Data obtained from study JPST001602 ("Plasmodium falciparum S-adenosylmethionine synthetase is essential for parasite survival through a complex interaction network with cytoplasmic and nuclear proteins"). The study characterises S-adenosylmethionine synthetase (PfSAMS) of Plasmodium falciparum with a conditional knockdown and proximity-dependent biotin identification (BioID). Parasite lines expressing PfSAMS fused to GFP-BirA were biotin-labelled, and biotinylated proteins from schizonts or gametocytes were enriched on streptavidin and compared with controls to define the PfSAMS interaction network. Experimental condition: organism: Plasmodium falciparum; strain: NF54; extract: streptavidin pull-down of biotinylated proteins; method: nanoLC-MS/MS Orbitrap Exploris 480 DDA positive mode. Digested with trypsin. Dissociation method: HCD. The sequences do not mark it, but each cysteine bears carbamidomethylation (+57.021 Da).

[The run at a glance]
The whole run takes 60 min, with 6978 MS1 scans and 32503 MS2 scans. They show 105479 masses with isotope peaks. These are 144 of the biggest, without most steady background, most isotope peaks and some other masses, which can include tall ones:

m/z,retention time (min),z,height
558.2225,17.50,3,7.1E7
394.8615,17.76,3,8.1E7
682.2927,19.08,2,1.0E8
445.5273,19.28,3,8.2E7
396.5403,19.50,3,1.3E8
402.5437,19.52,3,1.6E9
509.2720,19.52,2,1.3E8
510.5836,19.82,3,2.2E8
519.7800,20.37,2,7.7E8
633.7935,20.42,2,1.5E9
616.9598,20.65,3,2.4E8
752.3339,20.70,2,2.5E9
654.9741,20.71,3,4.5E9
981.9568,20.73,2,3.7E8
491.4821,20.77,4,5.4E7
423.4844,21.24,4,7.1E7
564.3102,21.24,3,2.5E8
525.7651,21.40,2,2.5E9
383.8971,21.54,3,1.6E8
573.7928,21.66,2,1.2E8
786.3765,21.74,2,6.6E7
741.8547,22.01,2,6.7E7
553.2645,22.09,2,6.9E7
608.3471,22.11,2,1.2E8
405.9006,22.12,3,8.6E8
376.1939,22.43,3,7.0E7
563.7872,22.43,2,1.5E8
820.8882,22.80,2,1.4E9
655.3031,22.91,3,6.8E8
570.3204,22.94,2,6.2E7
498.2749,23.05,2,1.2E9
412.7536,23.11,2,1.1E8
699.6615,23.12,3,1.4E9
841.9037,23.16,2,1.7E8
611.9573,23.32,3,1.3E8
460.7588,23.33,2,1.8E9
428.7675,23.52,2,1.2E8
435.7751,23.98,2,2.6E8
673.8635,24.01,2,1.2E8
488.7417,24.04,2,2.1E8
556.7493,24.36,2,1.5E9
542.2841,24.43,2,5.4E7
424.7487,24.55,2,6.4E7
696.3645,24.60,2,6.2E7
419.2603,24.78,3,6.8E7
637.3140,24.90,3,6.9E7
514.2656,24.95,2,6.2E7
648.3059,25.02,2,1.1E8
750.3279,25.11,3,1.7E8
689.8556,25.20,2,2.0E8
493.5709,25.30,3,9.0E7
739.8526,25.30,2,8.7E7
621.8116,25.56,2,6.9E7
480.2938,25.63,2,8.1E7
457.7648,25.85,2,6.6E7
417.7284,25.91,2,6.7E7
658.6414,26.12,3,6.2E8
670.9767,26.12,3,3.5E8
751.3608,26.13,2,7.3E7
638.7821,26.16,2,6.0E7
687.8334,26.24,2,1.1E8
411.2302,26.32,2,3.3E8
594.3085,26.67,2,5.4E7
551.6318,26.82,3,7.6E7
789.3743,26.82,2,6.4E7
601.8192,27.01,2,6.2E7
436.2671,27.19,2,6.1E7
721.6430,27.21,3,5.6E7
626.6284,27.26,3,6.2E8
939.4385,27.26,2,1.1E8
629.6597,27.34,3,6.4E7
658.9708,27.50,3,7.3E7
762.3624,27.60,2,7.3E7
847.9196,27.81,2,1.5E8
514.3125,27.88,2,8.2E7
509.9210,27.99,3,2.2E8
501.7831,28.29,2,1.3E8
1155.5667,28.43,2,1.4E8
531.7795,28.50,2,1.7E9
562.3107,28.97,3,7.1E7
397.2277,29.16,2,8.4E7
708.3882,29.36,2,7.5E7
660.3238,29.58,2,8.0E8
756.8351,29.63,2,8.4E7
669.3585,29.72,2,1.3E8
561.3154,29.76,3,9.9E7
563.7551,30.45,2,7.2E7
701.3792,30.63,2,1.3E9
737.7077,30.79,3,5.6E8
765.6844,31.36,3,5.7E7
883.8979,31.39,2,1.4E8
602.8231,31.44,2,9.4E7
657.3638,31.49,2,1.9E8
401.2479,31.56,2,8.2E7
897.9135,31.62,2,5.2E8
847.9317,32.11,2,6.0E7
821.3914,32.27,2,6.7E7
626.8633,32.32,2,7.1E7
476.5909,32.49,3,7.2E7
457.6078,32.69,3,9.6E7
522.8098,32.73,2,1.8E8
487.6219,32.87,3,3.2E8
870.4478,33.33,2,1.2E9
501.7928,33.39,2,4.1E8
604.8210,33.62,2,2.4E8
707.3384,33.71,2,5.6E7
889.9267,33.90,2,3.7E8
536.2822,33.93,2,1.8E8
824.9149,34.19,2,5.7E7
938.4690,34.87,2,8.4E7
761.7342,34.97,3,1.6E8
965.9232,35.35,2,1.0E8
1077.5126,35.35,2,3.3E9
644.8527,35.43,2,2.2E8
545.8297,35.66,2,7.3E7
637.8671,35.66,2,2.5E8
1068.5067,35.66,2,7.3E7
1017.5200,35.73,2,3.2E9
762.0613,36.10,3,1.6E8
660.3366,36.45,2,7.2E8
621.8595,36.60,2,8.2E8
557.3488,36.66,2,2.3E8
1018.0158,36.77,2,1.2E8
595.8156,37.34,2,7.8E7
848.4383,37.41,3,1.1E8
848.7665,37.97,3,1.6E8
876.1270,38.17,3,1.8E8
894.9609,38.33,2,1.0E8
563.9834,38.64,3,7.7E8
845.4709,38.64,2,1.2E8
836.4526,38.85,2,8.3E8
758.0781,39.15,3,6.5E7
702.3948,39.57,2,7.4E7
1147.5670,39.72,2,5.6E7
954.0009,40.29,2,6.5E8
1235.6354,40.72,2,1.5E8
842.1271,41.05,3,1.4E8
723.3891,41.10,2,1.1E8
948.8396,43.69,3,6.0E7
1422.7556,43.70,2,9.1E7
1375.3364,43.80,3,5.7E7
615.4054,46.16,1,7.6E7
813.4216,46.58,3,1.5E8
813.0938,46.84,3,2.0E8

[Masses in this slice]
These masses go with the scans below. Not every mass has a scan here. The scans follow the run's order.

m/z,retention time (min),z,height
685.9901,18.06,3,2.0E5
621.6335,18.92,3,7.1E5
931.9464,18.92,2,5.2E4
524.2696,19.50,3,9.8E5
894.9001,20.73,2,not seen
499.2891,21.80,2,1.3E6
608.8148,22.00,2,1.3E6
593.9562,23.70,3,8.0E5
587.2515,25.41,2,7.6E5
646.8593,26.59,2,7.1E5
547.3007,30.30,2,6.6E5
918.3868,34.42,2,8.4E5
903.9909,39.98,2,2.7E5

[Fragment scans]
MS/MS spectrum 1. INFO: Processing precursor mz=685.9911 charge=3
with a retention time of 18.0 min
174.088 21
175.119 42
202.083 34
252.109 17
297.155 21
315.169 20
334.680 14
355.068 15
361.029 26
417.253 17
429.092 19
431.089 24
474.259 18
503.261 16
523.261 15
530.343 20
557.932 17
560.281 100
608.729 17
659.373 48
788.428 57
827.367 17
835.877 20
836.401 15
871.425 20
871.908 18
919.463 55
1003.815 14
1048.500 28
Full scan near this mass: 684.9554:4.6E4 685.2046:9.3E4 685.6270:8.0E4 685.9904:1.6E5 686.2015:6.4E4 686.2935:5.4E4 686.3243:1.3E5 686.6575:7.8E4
Call: NSLAHNNEQEMEELNKR (high)
Ion assignments:
174.088  a(2)+
175.119  y(1)+
202.083  b(2)+
252.109  int HN
297.155  b(3)-H2O+
315.169  b(3)+
417.253  y(3)+
523.261  b(5)+
530.343  y(4)+
659.373  y(5)+
788.428  y(6)+
827.367  y(13)-NH3++
835.877  y(13)++
919.463  y(7)+
1048.500  y(8)+

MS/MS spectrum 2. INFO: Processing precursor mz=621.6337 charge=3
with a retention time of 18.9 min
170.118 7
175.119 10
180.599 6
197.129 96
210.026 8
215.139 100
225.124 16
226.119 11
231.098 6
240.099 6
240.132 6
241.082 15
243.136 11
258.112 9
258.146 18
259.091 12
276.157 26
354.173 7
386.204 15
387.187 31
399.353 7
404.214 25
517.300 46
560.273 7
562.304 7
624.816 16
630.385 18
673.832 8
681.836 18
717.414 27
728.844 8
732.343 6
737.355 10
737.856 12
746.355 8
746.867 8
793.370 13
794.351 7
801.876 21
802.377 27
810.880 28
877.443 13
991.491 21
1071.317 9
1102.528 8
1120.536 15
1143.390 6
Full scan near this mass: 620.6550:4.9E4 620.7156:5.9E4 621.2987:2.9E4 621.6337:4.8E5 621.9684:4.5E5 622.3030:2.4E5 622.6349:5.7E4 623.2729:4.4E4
Call: EIEENKENCSIIQEK (high)
Ion assignments:
215.139  a(2)+
225.124  b(2)-H2O+
231.098  int EE-CO
241.082  int EE-H2O
243.136  b(2)+
258.146  y(2)-H2O+
259.091  int EE
276.157  y(2)+
386.204  y(3)-H2O+
387.187  y(3)-NH3+
404.214  y(3)+
517.300  y(4)+
624.816  y(10)++
630.385  y(5)+
681.836  y(11)++
717.414  y(6)+
737.355  y(12)-H2O++
737.856  y(12)-NH3++
746.355  y(12)++
801.876  y(13)-H2O++
802.377  y(13)-NH3++
810.880  y(13)++
877.443  y(7)+
991.491  y(8)+
1102.528  y(9)-H2O+
1120.536  y(9)+

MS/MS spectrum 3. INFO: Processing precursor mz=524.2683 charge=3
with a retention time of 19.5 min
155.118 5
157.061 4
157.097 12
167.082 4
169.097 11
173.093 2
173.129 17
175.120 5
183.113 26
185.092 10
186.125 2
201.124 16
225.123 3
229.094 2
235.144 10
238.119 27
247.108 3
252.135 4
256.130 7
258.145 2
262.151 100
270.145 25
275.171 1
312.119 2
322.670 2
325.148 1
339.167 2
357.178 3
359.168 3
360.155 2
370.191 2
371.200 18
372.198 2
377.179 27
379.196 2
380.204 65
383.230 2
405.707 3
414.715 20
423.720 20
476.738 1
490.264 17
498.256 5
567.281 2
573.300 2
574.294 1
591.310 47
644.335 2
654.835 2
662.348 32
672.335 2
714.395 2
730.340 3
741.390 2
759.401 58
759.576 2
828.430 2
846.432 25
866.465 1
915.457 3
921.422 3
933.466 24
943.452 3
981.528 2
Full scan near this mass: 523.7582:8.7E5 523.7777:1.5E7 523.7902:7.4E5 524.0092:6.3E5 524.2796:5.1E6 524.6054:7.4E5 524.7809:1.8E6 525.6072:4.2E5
Call: unassigned

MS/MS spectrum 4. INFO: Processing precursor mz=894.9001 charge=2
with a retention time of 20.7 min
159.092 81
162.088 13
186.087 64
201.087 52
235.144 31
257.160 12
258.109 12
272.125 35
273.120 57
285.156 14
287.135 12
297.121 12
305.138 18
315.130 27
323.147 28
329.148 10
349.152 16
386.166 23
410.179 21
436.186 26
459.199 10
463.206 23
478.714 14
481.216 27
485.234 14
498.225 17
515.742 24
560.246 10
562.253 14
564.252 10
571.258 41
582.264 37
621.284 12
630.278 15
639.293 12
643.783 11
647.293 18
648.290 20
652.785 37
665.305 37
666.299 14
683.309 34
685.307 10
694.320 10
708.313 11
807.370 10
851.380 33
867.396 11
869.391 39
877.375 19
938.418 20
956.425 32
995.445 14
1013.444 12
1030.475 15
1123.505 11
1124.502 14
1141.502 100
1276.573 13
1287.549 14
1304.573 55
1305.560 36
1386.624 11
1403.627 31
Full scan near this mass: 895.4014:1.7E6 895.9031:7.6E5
Call: unassigned

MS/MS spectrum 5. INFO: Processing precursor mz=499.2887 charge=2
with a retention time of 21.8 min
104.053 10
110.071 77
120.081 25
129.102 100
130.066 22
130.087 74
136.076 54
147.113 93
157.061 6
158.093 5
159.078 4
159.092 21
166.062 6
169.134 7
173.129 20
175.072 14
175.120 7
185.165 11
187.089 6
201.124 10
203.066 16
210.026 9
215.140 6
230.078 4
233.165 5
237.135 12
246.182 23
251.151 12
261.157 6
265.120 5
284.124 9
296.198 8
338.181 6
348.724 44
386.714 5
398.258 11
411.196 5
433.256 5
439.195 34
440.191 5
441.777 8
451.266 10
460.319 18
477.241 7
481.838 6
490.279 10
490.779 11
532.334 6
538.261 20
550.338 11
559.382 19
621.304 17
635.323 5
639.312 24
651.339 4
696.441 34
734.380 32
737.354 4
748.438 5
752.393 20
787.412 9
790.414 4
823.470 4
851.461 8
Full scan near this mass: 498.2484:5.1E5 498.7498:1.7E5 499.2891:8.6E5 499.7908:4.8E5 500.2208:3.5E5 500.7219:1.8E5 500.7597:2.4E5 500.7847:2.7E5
Call: DSVHVTLVK (high)
Ion assignments:
110.071  imm. H
129.102  y(1)-H2O+
130.087  y(1)-NH3+
147.113  y(1)+
173.129  int VT-CO
175.072  a(2)+
201.124  int VT
203.066  b(2)+
215.140  int TL
237.135  int VH
246.182  y(2)+
284.124  b(3)-H2O+
338.181  int HVT
348.724  y(6)++
398.258  y(7)++
433.256  y(8)-NH3++
439.195  b(4)+
441.777  y(8)++
451.266  int HVTL
460.319  y(4)+
490.279  precursor-H2O++
490.779  precursor-NH3++
538.261  b(5)+
559.382  y(5)+
621.304  b(6)-H2O+
639.312  b(6)+
696.441  y(6)+
734.380  b(7)-H2O+
752.393  b(7)+
823.470  a(8)+
851.461  b(8)+

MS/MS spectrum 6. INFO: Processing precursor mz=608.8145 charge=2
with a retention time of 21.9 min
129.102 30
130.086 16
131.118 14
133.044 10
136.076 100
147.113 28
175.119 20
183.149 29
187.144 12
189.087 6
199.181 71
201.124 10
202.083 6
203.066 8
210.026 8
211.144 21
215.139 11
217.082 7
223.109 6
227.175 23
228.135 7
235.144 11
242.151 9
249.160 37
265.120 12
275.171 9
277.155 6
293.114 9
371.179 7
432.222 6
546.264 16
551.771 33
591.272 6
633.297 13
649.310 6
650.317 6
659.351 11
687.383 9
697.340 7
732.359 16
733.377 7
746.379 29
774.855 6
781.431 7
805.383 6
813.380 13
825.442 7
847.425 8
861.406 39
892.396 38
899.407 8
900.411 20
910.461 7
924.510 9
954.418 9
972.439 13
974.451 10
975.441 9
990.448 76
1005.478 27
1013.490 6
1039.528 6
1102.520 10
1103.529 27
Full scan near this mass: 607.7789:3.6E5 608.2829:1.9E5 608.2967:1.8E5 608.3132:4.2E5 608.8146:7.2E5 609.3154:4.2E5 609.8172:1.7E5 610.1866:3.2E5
Call: LLEDSLNQER (high)
Ion assignments:
175.119  y(1)+
199.181  a(2)+
227.175  b(2)+
432.222  y(3)+
546.264  y(4)+
659.351  y(5)+
746.379  y(6)+
861.406  y(7)+
972.439  y(8)-H2O+
990.448  y(8)+
1103.529  y(9)+

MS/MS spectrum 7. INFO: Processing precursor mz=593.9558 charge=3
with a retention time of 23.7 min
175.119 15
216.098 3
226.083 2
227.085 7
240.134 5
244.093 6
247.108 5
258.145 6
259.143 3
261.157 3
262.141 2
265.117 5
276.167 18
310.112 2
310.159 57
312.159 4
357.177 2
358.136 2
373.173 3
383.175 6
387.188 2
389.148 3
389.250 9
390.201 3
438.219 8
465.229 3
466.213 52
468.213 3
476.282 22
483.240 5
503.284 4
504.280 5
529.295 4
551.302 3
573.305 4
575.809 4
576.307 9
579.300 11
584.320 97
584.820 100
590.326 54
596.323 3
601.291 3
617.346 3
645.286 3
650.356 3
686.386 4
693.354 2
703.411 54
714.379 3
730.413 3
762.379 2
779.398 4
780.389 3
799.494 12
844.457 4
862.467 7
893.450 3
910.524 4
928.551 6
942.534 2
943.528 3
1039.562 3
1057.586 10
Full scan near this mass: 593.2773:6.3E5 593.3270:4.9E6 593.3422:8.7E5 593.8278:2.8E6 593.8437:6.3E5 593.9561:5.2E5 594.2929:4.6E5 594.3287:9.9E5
Call: KNNCQCLGTSLESIR (fairly high)
Ion assignments:
175.119  y(1)+
504.280  y(4)+
645.286  b(5)+
686.386  y(6)-H2O+
844.457  y(8)-H2O+
862.467  y(8)+
Probably co-isolated: KEEPILSIEK (2+), giving b(2)+ 258.145, b(3)+ 387.188, y(7)+ 799.494, b(8)+ 910.524, b(9)+ 1039.562

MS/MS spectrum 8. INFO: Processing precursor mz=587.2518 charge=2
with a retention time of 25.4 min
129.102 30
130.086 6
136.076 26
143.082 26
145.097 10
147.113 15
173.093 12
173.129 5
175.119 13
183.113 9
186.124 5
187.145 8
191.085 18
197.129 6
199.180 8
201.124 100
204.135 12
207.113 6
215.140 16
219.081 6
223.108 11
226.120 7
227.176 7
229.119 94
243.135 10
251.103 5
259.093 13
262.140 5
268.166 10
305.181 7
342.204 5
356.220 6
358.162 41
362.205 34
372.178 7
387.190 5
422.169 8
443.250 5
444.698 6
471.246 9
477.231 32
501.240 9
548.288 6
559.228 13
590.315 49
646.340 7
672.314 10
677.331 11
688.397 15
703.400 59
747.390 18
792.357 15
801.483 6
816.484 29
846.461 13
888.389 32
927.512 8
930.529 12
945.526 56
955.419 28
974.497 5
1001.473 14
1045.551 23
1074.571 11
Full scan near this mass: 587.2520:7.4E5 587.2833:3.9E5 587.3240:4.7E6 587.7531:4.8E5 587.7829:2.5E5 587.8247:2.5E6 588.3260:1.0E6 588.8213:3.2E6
Call: SMYDEMIER (fairly high)
Ion assignments:
136.076  imm. Y
175.119  y(1)+
191.085  a(2)+
219.081  b(2)+
548.288  y(4)+
677.331  y(5)+
792.357  y(6)+
955.419  y(7)+
Probably co-isolated: VEEIIIDGTGK (2+), giving y(1)+ 147.113, y(2)+ 204.135, b(2)+ 229.119, y(3)+ 305.181, b(3)+ 358.162, y(4)+ 362.205, b(4)+ 471.246, y(5)+ 477.231, y(6)+ 590.315, y(7)+ 703.400, y(8)+ 816.484, y(9)+ 945.526, y(10)+ 1074.571

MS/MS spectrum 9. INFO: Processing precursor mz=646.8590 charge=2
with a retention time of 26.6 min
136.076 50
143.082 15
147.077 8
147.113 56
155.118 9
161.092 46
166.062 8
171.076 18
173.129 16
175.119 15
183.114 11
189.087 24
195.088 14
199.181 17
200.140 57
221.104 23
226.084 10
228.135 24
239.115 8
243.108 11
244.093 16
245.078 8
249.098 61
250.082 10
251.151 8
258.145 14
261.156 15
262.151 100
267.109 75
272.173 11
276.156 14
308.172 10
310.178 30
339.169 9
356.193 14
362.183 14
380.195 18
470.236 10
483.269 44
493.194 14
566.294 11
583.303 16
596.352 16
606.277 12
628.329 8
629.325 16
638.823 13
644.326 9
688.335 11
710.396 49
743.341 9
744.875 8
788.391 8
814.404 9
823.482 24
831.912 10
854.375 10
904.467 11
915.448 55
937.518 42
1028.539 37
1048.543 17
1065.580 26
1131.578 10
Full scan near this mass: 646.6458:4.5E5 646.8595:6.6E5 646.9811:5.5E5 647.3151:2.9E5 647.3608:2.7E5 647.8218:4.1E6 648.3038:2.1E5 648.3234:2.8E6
Call: NLQNINLPNPR (high)
Ion assignments:
175.119  y(1)+
200.140  a(2)+
228.135  b(2)+
272.173  y(2)+
339.169  b(3)-NH3+
356.193  b(3)+
470.236  b(4)+
483.269  y(4)+
566.294  b(5)-NH3+
596.352  y(5)+
710.396  y(6)+
823.482  y(7)+
937.518  y(8)+
1065.580  y(9)+

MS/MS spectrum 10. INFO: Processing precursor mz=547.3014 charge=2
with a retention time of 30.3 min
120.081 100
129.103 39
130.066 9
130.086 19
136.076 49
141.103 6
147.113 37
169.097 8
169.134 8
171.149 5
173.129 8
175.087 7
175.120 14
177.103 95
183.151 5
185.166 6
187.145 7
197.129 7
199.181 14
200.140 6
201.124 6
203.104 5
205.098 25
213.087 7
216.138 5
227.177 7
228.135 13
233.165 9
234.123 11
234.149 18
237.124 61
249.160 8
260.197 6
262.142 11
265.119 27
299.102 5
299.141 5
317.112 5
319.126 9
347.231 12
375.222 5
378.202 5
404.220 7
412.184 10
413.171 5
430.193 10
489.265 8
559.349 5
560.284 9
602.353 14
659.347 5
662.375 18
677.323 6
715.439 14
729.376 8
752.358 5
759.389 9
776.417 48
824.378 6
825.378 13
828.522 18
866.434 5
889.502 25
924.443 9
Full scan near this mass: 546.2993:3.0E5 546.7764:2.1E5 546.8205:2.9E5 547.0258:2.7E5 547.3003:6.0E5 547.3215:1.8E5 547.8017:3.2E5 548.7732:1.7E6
Call: GFLNDSIISK (high)
Ion assignments:
120.081  imm. F
129.103  y(1)-H2O+
130.086  y(1)-NH3+
147.113  y(1)+
173.129  int SI-CO
177.103  a(2)+
199.181  int II-CO
200.140  int LN-CO
201.124  int SI
205.098  b(2)+
216.138  y(2)-H2O+
227.177  int II
228.135  int LN
299.102  int NDS-H2O
317.112  int NDS
347.231  y(3)+
430.193  int LNDS
662.375  y(6)+
759.389  y(7)-NH3+
776.417  y(7)+
889.502  y(8)+

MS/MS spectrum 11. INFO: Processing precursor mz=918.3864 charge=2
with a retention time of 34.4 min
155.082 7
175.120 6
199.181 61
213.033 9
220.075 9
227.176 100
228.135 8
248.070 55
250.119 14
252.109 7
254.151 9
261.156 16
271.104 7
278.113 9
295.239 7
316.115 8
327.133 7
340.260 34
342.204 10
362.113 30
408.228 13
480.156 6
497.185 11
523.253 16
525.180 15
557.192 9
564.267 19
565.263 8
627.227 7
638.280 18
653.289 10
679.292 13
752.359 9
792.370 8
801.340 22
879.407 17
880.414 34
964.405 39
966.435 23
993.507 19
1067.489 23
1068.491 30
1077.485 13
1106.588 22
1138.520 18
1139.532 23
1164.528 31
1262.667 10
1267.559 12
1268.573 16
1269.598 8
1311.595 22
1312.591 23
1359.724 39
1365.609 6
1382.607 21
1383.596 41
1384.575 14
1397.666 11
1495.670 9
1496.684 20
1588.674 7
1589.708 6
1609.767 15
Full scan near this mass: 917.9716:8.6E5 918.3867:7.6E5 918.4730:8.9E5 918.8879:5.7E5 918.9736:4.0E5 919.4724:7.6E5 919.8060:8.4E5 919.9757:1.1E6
Call: SCNYFSIYYDDFNK (high)
Ion assignments:
220.075  a(2)+
248.070  b(2)+
261.156  y(2)+
362.113  b(3)+
408.228  y(3)+
497.185  a(4)+
523.253  y(4)+
525.180  b(4)+
557.192  int YYDD
638.280  y(5)+
801.340  y(6)+
964.405  y(7)+
1077.485  y(8)+
1164.528  y(9)+
1311.595  y(10)+
1312.591  y(10)+ isotope
Probably co-isolated: ILLLDEATSSLDSNSEK (2+), giving b(2)+ 227.176, b(3)+ 340.260, y(5)+ 564.267, y(6)+ 679.292, y(7)+ 792.370, y(8)+ 879.407, y(9)+ 966.435, y(10)+ 1067.489, y(11)+ 1138.520, y(12)+ 1267.559, y(14)+ 1495.670

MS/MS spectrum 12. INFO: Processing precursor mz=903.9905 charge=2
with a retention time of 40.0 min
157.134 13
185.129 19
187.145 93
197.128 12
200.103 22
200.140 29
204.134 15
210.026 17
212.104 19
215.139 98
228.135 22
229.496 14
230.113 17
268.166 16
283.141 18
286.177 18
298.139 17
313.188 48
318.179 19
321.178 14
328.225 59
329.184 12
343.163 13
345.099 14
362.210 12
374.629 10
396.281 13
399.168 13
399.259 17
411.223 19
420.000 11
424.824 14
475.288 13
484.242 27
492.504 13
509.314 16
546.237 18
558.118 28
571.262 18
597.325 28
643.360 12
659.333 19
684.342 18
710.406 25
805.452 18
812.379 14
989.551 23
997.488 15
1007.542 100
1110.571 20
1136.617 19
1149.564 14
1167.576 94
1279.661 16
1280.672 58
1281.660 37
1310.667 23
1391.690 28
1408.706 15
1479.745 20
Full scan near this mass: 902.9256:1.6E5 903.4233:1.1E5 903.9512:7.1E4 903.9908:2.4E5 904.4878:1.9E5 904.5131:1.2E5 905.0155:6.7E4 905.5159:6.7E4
Call: TILAQLCPAEILYSSK (high)
Ion assignments:
157.134  int LA-CO
185.129  int LA
187.145  a(2)+
197.128  b(2)-H2O+
200.103  int AQ
215.139  b(2)+
298.139  int PAE
313.188  int LAQ
321.178  y(3)+
328.225  b(3)+
399.259  b(4)+
411.223  int PAEI
484.242  y(4)+
509.314  b(5)-H2O+
597.325  y(5)+
710.406  y(6)+
1007.542  y(9)+
1149.564  y(10)-H2O+
1167.576  y(10)+
1280.672  y(11)+
1391.690  y(12)-NH3+
1408.706  y(12)+
1479.745  y(13)+

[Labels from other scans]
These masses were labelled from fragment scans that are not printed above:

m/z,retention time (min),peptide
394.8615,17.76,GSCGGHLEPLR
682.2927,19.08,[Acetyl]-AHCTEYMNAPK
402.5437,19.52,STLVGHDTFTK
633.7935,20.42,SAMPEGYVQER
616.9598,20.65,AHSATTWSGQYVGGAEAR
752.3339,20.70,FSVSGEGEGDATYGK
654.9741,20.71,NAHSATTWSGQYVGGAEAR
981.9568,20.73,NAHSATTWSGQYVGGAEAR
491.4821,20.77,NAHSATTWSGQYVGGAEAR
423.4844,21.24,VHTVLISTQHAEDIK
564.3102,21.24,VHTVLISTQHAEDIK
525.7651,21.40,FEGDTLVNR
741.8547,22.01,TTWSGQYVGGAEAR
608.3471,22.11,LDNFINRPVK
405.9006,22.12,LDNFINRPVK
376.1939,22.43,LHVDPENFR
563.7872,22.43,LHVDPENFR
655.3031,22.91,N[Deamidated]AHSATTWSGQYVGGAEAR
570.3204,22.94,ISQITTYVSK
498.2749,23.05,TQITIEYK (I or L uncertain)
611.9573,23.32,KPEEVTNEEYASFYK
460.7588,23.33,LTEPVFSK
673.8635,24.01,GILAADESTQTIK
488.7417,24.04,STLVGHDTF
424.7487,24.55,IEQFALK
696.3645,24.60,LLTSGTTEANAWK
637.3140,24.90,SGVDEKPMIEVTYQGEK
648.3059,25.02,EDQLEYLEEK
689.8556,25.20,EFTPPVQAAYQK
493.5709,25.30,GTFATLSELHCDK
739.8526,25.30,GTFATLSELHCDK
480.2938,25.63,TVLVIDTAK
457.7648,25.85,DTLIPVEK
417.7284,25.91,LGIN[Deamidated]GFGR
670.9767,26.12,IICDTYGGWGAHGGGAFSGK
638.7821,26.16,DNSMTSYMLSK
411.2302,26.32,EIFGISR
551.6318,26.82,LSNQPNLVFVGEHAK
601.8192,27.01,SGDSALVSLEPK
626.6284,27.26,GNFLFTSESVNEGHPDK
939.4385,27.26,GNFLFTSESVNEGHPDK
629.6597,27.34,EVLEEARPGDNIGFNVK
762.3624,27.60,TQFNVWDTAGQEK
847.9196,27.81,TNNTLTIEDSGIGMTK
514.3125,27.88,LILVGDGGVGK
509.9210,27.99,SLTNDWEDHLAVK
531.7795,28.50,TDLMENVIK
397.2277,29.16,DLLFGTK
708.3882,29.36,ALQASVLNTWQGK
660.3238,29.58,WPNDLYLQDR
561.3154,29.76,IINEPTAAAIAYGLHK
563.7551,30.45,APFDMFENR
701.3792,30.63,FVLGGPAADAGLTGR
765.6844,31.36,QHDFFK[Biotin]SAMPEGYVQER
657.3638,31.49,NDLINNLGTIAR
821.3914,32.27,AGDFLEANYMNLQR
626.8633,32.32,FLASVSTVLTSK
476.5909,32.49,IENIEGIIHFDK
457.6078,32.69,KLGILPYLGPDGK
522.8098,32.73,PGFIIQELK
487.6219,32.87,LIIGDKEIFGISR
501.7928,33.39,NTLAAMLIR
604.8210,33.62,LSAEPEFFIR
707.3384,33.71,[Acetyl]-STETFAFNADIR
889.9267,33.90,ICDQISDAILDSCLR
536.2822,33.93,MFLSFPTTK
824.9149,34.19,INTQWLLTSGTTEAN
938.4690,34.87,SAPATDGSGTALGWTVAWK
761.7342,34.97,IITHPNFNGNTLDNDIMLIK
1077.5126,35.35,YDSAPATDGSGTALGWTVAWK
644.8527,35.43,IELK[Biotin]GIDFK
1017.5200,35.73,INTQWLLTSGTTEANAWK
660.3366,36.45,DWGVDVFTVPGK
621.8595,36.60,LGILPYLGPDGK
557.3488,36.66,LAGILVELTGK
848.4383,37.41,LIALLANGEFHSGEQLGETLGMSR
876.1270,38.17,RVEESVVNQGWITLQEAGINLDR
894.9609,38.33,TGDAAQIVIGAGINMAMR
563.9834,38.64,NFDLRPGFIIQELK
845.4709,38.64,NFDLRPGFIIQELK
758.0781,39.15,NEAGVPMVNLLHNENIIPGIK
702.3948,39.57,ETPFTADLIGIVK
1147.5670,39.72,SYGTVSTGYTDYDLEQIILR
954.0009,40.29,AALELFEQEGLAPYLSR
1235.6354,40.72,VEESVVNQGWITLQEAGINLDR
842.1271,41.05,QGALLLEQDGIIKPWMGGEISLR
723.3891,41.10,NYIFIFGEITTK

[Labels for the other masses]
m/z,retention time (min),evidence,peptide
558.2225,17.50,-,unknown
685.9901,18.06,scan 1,NSLAHNNEQEMEELNKR
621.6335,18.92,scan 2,EIEENKENCSIIQEK
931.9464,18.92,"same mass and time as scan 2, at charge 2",EIEENKENCSIIQEK
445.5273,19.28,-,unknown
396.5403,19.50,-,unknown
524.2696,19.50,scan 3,unknown
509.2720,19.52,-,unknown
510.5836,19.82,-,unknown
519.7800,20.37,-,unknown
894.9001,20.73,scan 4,unknown
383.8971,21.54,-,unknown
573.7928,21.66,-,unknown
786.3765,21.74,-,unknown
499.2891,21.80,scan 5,DSVHVTLVK
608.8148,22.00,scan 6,LLEDSLNQER
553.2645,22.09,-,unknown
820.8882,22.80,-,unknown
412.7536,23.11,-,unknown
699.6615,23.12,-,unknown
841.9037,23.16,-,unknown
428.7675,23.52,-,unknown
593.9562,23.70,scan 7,KNNCQCLGTSLESIR
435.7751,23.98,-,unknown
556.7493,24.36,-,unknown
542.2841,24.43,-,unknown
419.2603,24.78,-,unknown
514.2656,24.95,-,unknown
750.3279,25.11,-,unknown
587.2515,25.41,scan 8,SMYDEMIER
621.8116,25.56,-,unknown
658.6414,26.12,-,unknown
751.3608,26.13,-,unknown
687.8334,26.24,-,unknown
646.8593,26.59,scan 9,NLQNINLPNPR
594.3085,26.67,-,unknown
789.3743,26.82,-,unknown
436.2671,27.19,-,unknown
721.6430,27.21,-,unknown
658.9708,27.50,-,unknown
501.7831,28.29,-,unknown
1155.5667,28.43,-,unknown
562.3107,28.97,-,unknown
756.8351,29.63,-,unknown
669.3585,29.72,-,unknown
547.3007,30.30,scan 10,GFLNDSIISK
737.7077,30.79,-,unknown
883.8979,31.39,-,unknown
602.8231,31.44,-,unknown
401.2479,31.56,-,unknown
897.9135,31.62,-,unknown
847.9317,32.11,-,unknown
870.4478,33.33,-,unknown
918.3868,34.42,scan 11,SCNYFSIYYDDFNK
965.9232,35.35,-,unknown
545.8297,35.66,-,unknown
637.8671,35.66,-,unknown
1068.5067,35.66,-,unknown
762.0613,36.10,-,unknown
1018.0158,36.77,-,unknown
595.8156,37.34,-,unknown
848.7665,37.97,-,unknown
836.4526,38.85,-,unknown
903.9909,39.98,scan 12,TILAQLCPAEILYSSK
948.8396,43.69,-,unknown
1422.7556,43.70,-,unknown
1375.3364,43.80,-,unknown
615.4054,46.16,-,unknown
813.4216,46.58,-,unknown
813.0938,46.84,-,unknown